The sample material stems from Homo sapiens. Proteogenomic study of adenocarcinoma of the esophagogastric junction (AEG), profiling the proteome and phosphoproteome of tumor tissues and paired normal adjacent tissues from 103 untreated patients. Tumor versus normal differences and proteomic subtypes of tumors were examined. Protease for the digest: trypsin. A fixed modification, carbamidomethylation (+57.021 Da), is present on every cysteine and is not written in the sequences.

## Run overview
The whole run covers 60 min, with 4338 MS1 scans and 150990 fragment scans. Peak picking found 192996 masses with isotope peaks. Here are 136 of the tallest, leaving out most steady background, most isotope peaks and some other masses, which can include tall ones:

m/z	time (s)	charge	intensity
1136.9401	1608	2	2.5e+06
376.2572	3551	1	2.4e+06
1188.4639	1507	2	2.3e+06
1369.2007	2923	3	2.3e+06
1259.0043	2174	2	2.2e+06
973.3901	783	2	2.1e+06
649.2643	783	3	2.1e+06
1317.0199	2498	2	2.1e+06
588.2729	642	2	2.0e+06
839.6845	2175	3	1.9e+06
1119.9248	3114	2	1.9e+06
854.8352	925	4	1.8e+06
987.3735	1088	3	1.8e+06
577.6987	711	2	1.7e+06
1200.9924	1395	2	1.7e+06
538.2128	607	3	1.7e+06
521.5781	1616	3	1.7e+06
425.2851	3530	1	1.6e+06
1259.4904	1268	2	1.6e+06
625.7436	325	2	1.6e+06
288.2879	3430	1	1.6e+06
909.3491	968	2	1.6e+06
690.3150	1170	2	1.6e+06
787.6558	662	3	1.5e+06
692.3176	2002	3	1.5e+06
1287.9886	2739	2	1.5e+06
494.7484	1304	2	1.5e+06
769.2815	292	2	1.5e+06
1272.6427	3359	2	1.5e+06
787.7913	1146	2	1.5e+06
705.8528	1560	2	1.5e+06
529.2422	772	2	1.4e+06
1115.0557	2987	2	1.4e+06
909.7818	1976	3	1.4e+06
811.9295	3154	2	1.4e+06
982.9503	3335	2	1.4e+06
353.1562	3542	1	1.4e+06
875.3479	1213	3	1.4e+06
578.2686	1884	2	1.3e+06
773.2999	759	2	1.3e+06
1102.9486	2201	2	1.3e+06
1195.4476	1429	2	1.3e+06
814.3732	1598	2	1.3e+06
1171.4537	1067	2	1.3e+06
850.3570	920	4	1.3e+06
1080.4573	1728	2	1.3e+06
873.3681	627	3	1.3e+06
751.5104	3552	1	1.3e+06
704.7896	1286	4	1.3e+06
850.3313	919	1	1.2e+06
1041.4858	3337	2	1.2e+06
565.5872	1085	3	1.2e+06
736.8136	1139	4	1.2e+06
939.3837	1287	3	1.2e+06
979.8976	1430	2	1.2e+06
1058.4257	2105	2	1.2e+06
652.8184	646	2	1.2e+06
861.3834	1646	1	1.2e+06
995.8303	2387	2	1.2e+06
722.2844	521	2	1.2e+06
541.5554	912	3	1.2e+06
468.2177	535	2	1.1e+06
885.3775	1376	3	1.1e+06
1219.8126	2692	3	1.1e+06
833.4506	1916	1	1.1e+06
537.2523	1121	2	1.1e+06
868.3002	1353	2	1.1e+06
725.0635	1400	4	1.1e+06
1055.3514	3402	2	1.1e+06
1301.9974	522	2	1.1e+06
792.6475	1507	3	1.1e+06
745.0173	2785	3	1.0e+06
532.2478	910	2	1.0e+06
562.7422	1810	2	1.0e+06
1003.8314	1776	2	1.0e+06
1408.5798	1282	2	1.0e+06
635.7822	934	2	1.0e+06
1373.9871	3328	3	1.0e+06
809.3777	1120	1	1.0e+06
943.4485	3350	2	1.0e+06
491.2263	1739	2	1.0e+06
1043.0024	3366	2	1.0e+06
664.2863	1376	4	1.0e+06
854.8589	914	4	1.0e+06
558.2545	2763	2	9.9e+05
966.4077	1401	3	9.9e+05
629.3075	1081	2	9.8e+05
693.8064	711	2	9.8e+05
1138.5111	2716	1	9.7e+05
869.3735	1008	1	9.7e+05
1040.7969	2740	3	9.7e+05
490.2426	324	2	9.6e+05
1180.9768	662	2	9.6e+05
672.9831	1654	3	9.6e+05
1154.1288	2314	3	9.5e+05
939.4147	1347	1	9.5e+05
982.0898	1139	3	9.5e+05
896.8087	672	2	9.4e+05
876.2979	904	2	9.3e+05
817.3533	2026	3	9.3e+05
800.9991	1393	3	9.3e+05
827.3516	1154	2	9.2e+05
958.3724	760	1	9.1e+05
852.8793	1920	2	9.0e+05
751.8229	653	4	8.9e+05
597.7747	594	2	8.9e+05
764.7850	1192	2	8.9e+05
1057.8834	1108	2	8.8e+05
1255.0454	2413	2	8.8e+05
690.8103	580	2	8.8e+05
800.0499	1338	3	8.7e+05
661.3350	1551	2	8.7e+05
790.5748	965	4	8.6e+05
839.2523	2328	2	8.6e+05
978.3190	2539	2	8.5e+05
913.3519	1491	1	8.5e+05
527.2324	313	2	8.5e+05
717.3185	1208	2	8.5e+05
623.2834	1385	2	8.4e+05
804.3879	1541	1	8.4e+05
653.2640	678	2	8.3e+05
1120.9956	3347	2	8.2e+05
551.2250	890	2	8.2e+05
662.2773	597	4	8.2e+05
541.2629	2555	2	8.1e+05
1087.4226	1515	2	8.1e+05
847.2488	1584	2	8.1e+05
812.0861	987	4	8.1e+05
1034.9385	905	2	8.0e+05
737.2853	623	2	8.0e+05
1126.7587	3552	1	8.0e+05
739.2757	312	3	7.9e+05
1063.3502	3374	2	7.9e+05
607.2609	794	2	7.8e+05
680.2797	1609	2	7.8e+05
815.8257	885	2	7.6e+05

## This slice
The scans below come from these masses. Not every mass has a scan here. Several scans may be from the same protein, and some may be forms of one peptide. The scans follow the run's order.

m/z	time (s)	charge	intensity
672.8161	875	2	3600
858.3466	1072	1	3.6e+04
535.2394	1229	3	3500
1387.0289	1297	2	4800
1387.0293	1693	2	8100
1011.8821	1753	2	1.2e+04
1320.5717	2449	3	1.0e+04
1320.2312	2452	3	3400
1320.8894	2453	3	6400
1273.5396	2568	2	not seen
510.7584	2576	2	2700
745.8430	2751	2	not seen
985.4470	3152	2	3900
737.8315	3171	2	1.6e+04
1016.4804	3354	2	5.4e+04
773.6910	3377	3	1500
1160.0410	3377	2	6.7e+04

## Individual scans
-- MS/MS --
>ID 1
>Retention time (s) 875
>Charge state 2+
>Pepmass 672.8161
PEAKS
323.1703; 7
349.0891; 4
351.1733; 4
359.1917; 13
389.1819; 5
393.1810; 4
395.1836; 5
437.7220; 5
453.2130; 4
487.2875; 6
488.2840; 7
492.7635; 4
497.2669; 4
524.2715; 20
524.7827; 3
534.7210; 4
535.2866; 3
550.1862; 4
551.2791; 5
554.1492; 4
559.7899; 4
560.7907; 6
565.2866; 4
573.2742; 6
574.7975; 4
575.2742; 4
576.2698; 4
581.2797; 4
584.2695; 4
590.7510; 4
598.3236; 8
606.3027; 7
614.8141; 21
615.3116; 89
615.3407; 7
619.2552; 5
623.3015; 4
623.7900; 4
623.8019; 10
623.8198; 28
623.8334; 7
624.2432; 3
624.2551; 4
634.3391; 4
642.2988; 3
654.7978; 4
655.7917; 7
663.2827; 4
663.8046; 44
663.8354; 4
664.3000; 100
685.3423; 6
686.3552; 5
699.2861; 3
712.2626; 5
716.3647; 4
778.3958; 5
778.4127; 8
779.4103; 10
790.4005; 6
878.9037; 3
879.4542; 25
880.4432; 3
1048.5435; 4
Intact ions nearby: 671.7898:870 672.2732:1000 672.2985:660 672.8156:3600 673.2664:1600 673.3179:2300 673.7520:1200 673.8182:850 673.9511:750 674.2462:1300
Candidates, best first:
1) QAS[Phospho]VTYQKPDK - 99%
From: Syndecan-3 (SDC3, O75056)
What each peak is:
ion	m/z
prec-NH3++	664.3000
prec-H2O++	663.8046
prec-H3PO4++	623.8198
y7	879.4542
y9-H3PO4++	524.2715
y3	359.1917
y5-NH3	598.3236
y6	778.4127
y5	615.3407
y4	487.2875
y9++	573.2742
b6-H2O	712.2626
b10-H2O++	590.7510
b5-NH3	550.1862
y10-H3PO4++	559.7899
b3-H2O	349.0891

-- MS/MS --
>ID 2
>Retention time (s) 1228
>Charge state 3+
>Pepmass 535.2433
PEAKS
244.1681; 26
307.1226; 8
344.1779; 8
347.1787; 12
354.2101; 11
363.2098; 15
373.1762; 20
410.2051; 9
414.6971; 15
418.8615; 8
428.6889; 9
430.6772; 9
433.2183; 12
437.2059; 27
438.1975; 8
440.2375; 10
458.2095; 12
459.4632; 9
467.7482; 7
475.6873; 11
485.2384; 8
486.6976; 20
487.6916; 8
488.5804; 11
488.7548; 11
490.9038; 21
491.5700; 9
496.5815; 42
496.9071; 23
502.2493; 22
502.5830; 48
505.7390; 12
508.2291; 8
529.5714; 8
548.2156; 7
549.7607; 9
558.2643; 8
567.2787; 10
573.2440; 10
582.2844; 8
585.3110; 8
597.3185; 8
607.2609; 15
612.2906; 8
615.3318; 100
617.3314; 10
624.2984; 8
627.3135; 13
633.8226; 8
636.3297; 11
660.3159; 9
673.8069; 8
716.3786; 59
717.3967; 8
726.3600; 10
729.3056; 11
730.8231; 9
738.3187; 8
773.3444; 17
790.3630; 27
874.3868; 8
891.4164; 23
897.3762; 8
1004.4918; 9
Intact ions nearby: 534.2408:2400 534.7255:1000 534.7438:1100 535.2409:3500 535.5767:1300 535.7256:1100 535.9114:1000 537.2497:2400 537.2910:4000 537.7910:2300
Candidates, best first:
1) KKDEGS[Phospho]YTLEEPK - 98%
From: Syndecan-3 (SDC3, O75056)
What each peak is:
ion	m/z
y5	615.3318
y6	716.3786
prec-H3PO4+++	502.5830
b7-H3PO4	790.3630
y2	244.1681
b8-H3PO4	891.4164
y4	502.2493
b10-H2O++	607.2609
b6-H3PO4	627.3135
b12++	729.3056
b3-H2O	354.2101
b10-H3PO4++	567.2787
b9-H3PO4	1004.4918
y12++	738.3187
prec-NH3+++	529.5714
TLE internal	344.1779
y5-H2O	597.3185

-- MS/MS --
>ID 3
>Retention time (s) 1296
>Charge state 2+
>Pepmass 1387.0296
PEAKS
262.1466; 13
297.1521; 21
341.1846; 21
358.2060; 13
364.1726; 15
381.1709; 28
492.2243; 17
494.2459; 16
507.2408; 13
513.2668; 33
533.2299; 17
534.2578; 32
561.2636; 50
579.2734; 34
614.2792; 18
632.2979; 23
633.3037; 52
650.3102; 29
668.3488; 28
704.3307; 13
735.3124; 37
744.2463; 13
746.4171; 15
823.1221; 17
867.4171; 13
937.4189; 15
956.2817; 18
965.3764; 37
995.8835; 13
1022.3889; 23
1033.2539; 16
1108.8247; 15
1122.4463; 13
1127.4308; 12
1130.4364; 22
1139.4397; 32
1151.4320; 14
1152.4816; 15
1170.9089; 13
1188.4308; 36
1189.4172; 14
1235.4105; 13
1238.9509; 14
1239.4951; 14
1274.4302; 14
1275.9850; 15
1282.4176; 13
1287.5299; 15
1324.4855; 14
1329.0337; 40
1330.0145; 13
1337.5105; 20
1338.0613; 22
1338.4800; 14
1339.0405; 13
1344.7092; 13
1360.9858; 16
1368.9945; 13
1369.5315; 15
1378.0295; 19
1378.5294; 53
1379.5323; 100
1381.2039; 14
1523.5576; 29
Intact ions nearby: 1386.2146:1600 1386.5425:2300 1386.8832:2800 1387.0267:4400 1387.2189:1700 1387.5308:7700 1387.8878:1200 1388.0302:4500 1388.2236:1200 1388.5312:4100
Candidates, best first:
1) QPATPTAAESS[Phospho]EGEGEEGDDGGETESR - 70%
2) QPATPTAAES[Phospho]SEGEGEEGDDGGETESR - 20%
Localization is not certain.
From: ATPase WRNIP1 (WRNIP1, Q96S55)
What each peak is (top candidate):
ion	m/z
prec-NH3++	1378.5294
y9	965.3764
y7	735.3124
y23++	1188.4308
b6-NH3	579.2734
y23-H3PO4++	1139.4397
b7-NH3	650.3102
y15	1523.5576
b4-NH3	381.1709
y10	1022.3889
prec-H3PO4++	1338.0613
b3	297.1521
y13	1337.5105
prec-H2O++	1378.0295
b10-NH3	937.4189
y11	1151.4320
y24++	1238.9509
b9	867.4171
y2	262.1466

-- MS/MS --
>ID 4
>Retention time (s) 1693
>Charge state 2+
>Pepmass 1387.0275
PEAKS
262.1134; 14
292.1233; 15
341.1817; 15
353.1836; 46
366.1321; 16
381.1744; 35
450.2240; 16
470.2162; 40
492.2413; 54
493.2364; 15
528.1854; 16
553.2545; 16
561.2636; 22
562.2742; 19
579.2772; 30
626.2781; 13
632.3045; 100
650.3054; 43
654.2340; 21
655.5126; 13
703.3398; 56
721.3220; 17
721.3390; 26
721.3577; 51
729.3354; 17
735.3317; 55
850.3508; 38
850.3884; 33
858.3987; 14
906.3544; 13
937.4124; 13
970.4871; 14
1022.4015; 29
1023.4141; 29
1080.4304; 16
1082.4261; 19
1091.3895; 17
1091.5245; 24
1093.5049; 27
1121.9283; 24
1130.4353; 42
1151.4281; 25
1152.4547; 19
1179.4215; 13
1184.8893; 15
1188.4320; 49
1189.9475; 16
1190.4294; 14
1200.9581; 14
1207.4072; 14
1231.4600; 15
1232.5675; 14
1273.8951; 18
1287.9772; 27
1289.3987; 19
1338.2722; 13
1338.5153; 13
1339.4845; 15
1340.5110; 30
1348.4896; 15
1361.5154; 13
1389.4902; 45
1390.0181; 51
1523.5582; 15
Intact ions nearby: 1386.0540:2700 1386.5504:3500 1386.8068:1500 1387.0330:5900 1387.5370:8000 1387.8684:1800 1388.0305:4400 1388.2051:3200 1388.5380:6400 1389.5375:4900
Candidates, best first:
1) QPATPTAAESS[Phospho]EGEGEEGDDGGETESR - 60%
2) QPATPTAAES[Phospho]SEGEGEEGDDGGETESR - 30%
Localization is not certain.
From: ATPase WRNIP1 (WRNIP1, Q96S55)
What each peak is (top candidate):
ion	m/z
y7	735.3317
y4	492.2413
b8-NH3	721.3577
y23++	1188.4320
b7-NH3	650.3054
y8	850.3508
b4-NH3	381.1744
b9-NH3	850.3884
b6-NH3	579.2772
y10	1022.4015
y11	1151.4281
y24-H3PO4++	1189.9475
PTAA internal	341.1817
y15	1523.5582
y23-H2O++	1179.4215
b10-NH3	937.4124

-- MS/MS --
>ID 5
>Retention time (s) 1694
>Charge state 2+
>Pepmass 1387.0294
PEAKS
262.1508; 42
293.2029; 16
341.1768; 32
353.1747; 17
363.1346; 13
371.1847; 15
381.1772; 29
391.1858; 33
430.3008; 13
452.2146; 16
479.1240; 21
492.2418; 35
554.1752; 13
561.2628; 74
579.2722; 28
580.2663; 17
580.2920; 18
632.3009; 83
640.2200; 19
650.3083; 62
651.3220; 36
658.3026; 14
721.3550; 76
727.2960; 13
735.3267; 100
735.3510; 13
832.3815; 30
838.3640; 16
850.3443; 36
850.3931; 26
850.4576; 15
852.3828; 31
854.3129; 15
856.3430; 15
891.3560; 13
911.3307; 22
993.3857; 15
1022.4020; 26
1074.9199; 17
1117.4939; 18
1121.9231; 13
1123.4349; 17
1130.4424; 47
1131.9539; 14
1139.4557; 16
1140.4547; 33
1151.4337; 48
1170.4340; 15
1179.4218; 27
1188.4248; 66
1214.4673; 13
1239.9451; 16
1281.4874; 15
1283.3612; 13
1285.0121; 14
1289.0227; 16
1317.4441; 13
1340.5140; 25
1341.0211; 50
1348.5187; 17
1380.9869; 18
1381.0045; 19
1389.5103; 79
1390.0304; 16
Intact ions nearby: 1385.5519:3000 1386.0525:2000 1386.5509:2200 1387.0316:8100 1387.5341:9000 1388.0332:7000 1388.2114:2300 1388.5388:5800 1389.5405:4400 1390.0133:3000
Candidates, best first:
1) QPATPTAAESS[Phospho]EGEGEEGDDGGETESR - 55%
2) QPATPTAAES[Phospho]SEGEGEEGDDGGETESR - 35%
Localization is not certain.
From: ATPase WRNIP1 (WRNIP1, Q96S55)
What each peak is (top candidate):
ion	m/z
y7	735.3267
b8-NH3	721.3550
y23++	1188.4248
b7-NH3	650.3083
y11	1151.4337
y2	262.1508
y8	850.3443
y4	492.2418
y3	391.1858
b4-NH3	381.1772
b6-NH3	579.2722
y23-H2O++	1179.4218
b9-NH3	850.3931
y10	1022.4020
y23-H3PO4++	1139.4557

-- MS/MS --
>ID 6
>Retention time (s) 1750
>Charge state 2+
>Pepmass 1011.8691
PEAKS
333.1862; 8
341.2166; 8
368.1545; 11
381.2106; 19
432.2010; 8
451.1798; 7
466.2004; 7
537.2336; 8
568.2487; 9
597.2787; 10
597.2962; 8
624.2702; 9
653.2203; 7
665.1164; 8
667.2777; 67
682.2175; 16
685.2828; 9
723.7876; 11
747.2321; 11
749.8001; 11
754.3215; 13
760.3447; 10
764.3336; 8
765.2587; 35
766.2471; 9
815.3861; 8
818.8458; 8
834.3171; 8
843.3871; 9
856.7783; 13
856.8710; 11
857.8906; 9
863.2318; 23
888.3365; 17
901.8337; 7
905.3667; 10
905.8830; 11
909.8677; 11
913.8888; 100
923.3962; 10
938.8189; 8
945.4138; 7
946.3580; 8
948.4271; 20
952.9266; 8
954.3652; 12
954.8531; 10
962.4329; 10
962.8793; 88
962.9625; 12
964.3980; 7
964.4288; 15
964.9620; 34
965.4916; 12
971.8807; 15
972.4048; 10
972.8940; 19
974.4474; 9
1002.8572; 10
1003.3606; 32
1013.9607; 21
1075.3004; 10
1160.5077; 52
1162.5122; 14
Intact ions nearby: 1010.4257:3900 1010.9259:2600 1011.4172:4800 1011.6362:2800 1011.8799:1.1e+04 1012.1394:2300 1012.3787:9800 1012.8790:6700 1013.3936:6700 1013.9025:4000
Candidates, best first:
1) DDQRS[Phospho]T[Phospho]PDSTYSESFK - 99%
From: Grainyhead-like protein 2 homolog (GRHL2, Q6ISB3)
What each peak is:
ion	m/z
prec-H3PO4++	962.8793
y10	1160.5077
b6-H3PO4	765.2587
prec-NH3++	1003.3606
b6	863.2318
y8	948.4271
y3	381.2106
y14-NH3++	888.3365
b5	682.2175
b14-NH3++	856.7783
y15++	954.3652
y15-H3PO4++	905.3667
y6	760.3447
b8	1075.3004
prec-H2O++	1002.8572
y7-H2O	843.3871
y5	597.2962
b15++	938.8189
SESF internal	451.1798
y8-NH3++	466.2004

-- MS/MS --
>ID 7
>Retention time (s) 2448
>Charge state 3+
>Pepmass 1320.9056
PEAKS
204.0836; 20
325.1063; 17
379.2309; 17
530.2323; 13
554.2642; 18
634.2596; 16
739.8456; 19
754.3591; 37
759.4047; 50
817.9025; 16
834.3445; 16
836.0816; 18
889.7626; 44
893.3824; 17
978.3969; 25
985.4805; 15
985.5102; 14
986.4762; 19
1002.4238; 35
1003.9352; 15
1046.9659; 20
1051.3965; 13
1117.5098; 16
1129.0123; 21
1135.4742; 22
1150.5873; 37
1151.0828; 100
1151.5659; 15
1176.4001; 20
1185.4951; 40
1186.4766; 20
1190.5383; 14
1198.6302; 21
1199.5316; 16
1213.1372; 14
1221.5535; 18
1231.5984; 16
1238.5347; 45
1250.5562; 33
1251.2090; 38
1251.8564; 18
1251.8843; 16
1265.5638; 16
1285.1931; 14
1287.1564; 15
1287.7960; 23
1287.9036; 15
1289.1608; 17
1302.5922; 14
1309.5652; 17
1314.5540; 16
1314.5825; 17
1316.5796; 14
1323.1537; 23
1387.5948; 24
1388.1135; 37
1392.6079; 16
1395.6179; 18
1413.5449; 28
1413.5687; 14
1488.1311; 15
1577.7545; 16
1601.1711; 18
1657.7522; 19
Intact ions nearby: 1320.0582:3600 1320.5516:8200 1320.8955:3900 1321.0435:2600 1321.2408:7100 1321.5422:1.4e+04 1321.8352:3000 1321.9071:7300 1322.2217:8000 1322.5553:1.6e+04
Candidates, best first:
1) CHESQGELSSAPEAPGTQEGPTCDGT[Phospho]PLPEPGTSELR with an M+2 precursor - 30%
2) other - 70%
From: E3 ubiquitin-protein ligase BRE1B (RNF40, O75150), if the peptide is right
What each peak is:
ion	m/z
y7	759.4047
y23++	1238.5347
b11	1186.4766
y19++	1046.9659
y9 isotope	986.4762
prec-NH3+++	1314.5540
y24-NH3++	1265.5638
y9	985.4805

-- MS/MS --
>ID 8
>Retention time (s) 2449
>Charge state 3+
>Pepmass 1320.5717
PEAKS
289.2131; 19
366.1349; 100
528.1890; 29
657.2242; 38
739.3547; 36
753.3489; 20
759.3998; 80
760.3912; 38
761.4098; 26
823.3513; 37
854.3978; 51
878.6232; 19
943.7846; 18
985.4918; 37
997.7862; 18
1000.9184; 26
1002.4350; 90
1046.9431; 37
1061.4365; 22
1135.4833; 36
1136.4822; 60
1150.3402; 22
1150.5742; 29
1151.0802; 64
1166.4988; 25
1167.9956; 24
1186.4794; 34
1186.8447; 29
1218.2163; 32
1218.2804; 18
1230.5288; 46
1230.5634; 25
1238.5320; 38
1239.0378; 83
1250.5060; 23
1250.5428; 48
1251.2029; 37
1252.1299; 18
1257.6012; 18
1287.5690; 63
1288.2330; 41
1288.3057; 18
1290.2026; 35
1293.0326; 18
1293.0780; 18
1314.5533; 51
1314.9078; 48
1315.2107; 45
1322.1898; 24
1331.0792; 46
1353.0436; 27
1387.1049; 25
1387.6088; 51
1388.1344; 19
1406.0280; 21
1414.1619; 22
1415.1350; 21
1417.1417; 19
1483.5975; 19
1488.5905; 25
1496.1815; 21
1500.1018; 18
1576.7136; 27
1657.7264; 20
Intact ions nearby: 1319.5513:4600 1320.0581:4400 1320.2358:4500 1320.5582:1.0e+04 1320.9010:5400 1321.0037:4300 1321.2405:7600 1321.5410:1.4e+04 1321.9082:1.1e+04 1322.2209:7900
Candidates, best first:
1) CHESQGELSSAPEAPGTQEGPTCDGT[Phospho]PLPEPGTSELR with an M+1 precursor - 50%
2) CHESQGELSSAPEAPGTQEGPT[Phospho]CDGTPLPEPGTSELR with an M+1 precursor - 5%
3) other - 45%
Localization is not certain.
From: E3 ubiquitin-protein ligase BRE1B (RNF40, O75150), if the peptide is right
What each peak is (top candidate):
ion	m/z
y23++ isotope	1239.0378
y7	759.3998
prec-H3PO4+++	1287.5690
y26++ isotope	1387.6088
prec-NH3+++	1314.5533
y23++	1238.5320
y9	985.4918
y19++	1046.9431
b11	1186.4794
y26++	1387.1049
y28-H3PO4++	1417.1417
b14	1483.5975

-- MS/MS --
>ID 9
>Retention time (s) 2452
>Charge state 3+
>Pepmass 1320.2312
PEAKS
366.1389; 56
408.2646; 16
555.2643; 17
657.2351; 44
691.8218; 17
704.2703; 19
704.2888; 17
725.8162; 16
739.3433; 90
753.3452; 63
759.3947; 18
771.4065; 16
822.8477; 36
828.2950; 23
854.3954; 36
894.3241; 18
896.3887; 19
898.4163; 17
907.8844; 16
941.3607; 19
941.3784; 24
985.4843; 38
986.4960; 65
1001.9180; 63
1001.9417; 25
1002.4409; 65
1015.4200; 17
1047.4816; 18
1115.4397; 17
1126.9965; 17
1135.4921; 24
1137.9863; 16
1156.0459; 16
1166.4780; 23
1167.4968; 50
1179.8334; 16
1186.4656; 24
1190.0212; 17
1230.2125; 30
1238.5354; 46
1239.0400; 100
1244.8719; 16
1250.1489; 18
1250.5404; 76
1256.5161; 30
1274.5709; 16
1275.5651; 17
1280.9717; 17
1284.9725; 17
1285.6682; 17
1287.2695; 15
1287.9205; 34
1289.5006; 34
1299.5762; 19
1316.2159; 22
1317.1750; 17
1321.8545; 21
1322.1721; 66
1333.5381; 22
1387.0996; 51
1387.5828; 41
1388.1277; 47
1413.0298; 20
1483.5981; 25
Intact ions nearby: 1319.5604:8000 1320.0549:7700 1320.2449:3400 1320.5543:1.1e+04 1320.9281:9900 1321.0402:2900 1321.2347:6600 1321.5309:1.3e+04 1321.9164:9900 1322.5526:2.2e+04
Candidates, best first:
1) CHESQGELSSAPEAPGTQEGPTCDGT[Phospho]PLPEPGTSELR - 75%
2) CHESQGELSSAPEAPGTQEGPT[Phospho]CDGTPLPEPGTSELR - 10%
3) CHESQGELSSAPEAPGT[Phospho]QEGPTCDGTPLPEPGTSELR - 5%
Localization is not certain.
From: E3 ubiquitin-protein ligase BRE1B (RNF40, O75150)
What each peak is (top candidate):
ion	m/z
y23++ isotope	1239.0400
y26++	1387.0996
y23++	1238.5354
y9	985.4843
b14	1483.5981
b8	941.3784
b11	1186.4656
b7	828.2950
b26-H3PO4++	1333.5381
y16-H2O++	896.3887
y7	759.3947
y22++	1190.0212
b10	1115.4397

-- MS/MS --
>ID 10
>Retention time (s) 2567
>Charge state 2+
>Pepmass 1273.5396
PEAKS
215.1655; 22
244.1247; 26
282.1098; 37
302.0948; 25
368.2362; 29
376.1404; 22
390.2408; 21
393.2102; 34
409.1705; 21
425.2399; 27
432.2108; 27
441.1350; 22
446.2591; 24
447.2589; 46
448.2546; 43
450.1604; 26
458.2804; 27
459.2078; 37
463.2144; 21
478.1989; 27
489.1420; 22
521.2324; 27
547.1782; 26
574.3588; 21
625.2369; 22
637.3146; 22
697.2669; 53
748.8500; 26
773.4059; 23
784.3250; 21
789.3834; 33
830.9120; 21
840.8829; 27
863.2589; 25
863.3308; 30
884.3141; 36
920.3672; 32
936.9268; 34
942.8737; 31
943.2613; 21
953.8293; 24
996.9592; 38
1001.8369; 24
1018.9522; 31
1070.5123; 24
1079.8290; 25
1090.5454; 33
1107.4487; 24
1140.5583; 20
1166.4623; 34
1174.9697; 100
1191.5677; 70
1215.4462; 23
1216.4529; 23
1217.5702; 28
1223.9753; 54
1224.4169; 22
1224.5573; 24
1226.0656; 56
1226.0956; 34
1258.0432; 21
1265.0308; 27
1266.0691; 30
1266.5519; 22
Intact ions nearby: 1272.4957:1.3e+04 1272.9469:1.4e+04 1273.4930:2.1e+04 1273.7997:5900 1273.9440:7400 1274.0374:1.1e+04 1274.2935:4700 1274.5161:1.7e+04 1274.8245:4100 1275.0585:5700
Candidates, best first: unknown

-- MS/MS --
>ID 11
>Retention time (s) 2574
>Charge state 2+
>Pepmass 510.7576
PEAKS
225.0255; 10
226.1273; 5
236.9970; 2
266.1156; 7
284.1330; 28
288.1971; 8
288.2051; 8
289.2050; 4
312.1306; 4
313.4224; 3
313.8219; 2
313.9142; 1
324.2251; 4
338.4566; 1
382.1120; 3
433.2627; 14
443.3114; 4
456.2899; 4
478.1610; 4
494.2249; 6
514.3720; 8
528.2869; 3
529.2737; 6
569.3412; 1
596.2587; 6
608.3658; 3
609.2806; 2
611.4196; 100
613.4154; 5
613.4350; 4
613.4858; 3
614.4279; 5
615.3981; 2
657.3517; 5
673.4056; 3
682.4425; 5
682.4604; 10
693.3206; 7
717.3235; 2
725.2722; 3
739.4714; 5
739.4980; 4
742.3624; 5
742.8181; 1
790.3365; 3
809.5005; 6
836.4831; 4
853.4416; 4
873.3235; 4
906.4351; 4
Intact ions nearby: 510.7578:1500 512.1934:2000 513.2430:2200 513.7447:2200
Candidates, best first:
1) GGS[Phospho]GAPILLR - 99%
From: Persulfide dioxygenase ETHE1, mitochondrial (ETHE1, O95571)
What each peak is:
ion	m/z
y5	611.4196
y9-H3PO4++	433.2627
GS[Phospho] internal	225.0255
y6	682.4604
y2	288.2051
y4	514.3720
y7	739.4714
b5-H3PO4	312.1306
PIL internal	324.2251

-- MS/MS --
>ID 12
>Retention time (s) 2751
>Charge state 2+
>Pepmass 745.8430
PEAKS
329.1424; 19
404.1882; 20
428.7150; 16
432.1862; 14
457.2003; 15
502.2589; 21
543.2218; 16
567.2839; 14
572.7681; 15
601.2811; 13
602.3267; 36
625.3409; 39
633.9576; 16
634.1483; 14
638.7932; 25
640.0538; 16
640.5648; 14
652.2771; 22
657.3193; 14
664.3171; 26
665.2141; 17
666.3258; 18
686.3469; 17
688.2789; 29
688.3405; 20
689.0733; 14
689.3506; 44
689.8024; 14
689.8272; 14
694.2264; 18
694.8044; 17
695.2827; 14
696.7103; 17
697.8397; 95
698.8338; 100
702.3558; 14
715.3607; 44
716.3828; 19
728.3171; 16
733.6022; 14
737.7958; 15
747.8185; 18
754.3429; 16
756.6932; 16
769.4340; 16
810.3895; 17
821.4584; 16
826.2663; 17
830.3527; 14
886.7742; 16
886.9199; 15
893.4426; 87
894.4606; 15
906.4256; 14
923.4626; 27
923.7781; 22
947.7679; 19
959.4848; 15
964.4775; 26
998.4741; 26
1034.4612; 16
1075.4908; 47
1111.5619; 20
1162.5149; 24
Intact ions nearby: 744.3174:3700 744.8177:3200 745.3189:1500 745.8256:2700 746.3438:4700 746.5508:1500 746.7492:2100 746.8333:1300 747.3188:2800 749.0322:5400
Candidates, best first:
1) DVNSSS[Phospho]PVM[Oxidation]LAFK - 70%
2) DVNSS[Phospho]SPVM[Oxidation]LAFK - 20%
Localization is not certain.
From: Translin-associated protein X (TSNAX, Q99598)
What each peak is (top candidate):
ion	m/z
y9	1075.4908
y5	625.3409
y11++	638.7932
y10	1162.5149
b3	329.1424
y7	821.4584
y10-H2O++	572.7681

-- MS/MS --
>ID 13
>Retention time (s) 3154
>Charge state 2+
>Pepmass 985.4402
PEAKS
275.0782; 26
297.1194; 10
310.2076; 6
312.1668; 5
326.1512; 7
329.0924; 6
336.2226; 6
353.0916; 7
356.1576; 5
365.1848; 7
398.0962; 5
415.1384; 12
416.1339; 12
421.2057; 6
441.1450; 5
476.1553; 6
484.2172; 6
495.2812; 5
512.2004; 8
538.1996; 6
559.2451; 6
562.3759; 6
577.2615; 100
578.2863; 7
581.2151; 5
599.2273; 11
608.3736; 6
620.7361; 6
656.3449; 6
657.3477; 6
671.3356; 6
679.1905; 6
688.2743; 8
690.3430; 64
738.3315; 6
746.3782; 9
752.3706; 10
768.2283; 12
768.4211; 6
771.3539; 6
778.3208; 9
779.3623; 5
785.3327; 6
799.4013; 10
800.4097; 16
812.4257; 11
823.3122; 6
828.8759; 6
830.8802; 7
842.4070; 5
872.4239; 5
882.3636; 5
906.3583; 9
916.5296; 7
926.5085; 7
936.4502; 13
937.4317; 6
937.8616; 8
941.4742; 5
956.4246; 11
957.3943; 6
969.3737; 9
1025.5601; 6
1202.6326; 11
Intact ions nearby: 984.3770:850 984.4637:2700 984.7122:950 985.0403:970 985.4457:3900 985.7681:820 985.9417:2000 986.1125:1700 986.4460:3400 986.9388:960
Candidates, best first:
1) NCAS[Phospho]PSAASQLILPDSMK - 85%
2) NCASPS[Phospho]AASQLILPDSMK - 10%
Localization is not certain.
From: Protein transport protein Sec24D (SEC24D, O94855)
What each peak is (top candidate):
ion	m/z
y5	577.2615
y6	690.3430
b2	275.0782
prec-H3PO4++	936.4502
b7	768.2283
b4-H3PO4	415.1384
y11	1202.6326
b6-H3PO4	599.2273
y16-H3PO4++	799.4013
y3	365.1848
b3-NH3	329.0924
y5-H2O	559.2451
b6-H2O	679.1905

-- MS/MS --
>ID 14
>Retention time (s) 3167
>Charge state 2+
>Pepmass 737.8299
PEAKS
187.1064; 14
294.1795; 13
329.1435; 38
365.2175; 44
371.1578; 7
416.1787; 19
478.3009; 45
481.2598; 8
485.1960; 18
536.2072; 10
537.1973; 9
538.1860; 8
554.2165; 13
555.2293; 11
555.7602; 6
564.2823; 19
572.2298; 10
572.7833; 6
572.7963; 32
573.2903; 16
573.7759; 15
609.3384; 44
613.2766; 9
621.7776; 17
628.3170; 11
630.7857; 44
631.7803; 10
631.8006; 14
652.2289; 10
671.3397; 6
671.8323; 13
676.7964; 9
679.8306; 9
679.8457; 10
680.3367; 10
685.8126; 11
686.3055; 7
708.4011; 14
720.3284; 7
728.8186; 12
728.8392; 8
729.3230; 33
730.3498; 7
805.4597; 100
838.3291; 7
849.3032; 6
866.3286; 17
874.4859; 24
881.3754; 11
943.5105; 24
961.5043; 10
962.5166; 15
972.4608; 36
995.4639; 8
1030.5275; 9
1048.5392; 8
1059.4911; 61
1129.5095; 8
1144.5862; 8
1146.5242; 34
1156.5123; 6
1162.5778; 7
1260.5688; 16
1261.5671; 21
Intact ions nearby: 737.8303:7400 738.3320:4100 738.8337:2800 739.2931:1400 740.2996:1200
Candidates, best first:
1) DVNSSS[Phospho]PVMLAFK - 98%
From: Translin-associated protein X (TSNAX, Q99598)
What each peak is:
ion	m/z
y7	805.4597
y9	1059.4911
y4	478.3009
y11++	630.7857
y5	609.3384
y3	365.2175
b3	329.1435
y8	972.4608
y10	1146.5242
prec-NH3++	729.3230
y8-H3PO4	874.4859
y11 isotope	1261.5671
b4	416.1787
b5-H2O	485.1960
y11-H2O++	621.7776
b8	866.3286
y11	1260.5688
a2	187.1064
y6	708.4011
y2	294.1795
y9-H3PO4	961.5043
b6-H3PO4	572.2298
y9-H3PO4++	481.2598
y10-H3PO4	1048.5392
y10-NH3	1129.5095
prec-H2O++	728.8392
y11-H3PO4	1162.5778
a8	838.3291
b8-NH3	849.3032

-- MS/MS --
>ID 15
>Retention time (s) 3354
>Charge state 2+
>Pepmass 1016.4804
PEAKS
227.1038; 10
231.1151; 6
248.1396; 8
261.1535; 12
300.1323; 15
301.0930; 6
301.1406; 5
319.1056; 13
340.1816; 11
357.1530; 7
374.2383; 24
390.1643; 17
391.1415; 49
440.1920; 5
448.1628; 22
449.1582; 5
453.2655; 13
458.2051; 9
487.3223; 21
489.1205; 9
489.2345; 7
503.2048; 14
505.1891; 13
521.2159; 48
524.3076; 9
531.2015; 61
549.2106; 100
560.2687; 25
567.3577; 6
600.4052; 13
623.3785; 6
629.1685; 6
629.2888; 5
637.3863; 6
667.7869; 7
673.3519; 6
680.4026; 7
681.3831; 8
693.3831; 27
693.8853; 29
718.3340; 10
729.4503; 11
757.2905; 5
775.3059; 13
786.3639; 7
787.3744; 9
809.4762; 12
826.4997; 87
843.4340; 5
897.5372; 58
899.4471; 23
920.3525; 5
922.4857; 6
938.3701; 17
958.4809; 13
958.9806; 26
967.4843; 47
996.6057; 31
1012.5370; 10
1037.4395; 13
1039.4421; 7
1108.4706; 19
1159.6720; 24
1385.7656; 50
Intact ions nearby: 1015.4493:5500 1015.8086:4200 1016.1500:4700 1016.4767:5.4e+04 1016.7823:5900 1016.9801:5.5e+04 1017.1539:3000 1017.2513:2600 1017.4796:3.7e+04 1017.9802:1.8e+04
Candidates, best first:
1) T[Phospho]FCGTPEYVAPEIILNK - 99%
From: cGMP-dependent protein kinase 1 (PRKG1, Q13976)
What each peak is:
ion	m/z
b5-H3PO4	549.2106
y7	826.4997
y8	897.5372
y12	1385.7656
b3-H3PO4	391.1415
prec-H3PO4++	967.4843
y9	996.6057
y12++ isotope	693.8853
y12++	693.3831
PEYVA internal	560.2687
y3	374.2383
y10	1159.6720
b4-H3PO4	448.1628
y4	487.3223
b10-H3PO4	1108.4706
PEY internal	390.1643
b8-H3PO4	938.3701
CGT internal	319.1056
y5	600.4052
b7-H3PO4	775.3059
b9-H3PO4	1037.4395
y7-NH3	809.4762
y2	261.1535
y6	729.4503
PE internal	227.1038
b3	489.1205
PEYV internal	489.2345
a2	301.0930
b2-H3PO4	231.1151
y15-H2O++	843.4340

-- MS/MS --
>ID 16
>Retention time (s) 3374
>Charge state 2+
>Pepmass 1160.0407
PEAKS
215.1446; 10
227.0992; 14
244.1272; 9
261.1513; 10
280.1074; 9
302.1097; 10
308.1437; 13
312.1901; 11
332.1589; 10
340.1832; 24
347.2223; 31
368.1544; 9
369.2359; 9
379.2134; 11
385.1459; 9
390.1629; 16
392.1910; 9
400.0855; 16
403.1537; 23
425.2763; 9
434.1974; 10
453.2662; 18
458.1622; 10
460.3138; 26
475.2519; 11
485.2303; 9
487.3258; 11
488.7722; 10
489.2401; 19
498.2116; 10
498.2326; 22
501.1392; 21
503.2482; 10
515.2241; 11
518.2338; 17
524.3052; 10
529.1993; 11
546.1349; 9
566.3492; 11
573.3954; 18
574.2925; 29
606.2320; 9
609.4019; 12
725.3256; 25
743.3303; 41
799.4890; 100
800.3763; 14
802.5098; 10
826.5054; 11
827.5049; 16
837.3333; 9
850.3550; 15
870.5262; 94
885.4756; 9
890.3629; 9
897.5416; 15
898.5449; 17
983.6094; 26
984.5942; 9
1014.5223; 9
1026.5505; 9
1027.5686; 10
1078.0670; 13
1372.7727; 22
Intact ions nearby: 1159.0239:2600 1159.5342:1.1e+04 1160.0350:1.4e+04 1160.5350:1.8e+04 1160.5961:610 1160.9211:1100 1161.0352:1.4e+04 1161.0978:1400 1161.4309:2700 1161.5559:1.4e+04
Candidates, best first:
1) TWTFCGT[Phospho]PEYVAPEIILNK - 30%
2) T[Phospho]WTFCGTPEYVAPEIILNK - 20%
3) TWTFCGTPEY[Phospho]VAPEIILNK - 10%
4) other - 40%
Localization is not certain.
From: cGMP-dependent protein kinase 1 (PRKG1, Q13976), if the peptide is right
What each peak is (top candidate):
ion	m/z
y8 isotope	898.5449
b4-H2O	518.2338
y8	897.5416
y7	826.5054
y4	487.3258
y2	261.1513
y2-NH3	244.1272

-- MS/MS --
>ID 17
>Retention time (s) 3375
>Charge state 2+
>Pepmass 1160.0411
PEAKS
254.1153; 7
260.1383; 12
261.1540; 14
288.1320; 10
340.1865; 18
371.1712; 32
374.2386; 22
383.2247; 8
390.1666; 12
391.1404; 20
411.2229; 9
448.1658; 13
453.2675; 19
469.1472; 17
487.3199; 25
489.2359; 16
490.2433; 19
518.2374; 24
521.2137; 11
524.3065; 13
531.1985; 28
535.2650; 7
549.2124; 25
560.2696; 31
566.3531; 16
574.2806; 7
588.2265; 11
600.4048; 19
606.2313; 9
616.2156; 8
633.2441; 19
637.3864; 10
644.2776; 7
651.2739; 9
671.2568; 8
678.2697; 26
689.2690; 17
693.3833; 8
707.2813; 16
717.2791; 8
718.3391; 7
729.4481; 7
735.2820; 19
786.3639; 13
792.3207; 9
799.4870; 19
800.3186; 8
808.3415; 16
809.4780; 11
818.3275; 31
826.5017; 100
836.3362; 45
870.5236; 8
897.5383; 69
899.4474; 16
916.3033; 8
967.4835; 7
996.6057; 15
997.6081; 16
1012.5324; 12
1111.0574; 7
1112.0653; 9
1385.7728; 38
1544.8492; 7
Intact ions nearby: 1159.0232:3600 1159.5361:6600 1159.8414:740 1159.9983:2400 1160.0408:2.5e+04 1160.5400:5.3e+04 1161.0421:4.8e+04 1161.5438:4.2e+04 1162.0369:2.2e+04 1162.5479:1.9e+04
Against scan 15, this peptide measures about 287.12 Da heavier. Recurring here: scan 15's y4, y5, y6, y7, y8, y9, y12 and y12++.
Candidates, best first:
1) TWT[Phospho]FCGTPEYVAPEIILNK - 95%
From: cGMP-dependent protein kinase 1 (PRKG1, Q13976)
What each peak is:
ion	m/z
y7	826.5017
y8	897.5383
b7-H3PO4	836.3362
y12	1385.7728
b3-H3PO4	371.1712
PEYVA internal	560.2696
b5-H3PO4	678.2697
y4	487.3199
b4-H3PO4	518.2374
y3	374.2386
y5	600.4048
PEII internal	453.2675
PEI internal	340.1865
b3	469.1472
y9 isotope	997.6081
PEYV internal	489.2359
PEIIL internal	566.3531
y9	996.6057
y2	261.1540
a2	260.1383
PEY internal	390.1666
y7-NH3	809.4780
b2	288.1320
APEI internal	411.2229
b4	616.2156
b7-H2O	916.3033
y12++	693.3833
prec-H3PO4++	1111.0574
y17-H3PO4++	967.4835
y6	729.4481

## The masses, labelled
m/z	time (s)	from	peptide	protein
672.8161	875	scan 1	QAS[Phospho]VTYQKPDK	SDC3
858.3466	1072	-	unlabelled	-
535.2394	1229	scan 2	KKDEGS[Phospho]YTLEEPK	SDC3
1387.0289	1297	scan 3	QPATPTAAESS[Phospho]EGEGEEGDDGGETESR (site uncertain)	WRNIP1
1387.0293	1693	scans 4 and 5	QPATPTAAESS[Phospho]EGEGEEGDDGGETESR (site uncertain)	WRNIP1
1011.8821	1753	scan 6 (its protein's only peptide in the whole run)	DDQRS[Phospho]T[Phospho]PDSTYSESFK	GRHL2 (rests on one peptide)
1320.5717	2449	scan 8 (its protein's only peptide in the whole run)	CHESQGELSSAPEAPGTQEGPTCDGT[Phospho]PLPEPGTSELR with an M+1 precursor (only a guess)	RNF40, if the peptide is right (rests on one peptide)
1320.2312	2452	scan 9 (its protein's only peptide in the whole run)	CHESQGELSSAPEAPGTQEGPTCDGT[Phospho]PLPEPGTSELR (site uncertain)	RNF40 (rests on one peptide)
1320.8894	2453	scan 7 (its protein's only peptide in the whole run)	CHESQGELSSAPEAPGTQEGPTCDGT[Phospho]PLPEPGTSELR with an M+2 precursor (only a guess)	RNF40, if the peptide is right (rests on one peptide)
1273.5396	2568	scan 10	unlabelled	-
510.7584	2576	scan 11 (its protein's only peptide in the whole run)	GGS[Phospho]GAPILLR	ETHE1 (rests on one peptide)
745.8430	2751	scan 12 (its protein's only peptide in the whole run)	DVNSSS[Phospho]PVM[Oxidation]LAFK (site uncertain)	TSNAX (rests on one peptide)
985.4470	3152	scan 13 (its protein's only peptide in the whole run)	NCAS[Phospho]PSAASQLILPDSMK (site uncertain)	SEC24D (rests on one peptide)
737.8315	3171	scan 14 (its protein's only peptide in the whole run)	DVNSSS[Phospho]PVMLAFK	TSNAX (rests on one peptide)
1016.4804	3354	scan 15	T[Phospho]FCGTPEYVAPEIILNK	PRKG1
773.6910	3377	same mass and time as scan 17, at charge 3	TWT[Phospho]FCGTPEYVAPEIILNK	PRKG1
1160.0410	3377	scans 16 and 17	TWT[Phospho]FCGTPEYVAPEIILNK	PRKG1

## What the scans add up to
- Scans 1 and 2: 2 peptides of Syndecan-3 (SDC3, O75056). These scans cover residues 413-436 of its 442 residues.
- Scans 15 and 17: 2 peptides of cGMP-dependent protein kinase 1 (PRKG1, Q13976). These scans cover residues 515-533 of its 671 residues. Scan 16 may belong here too.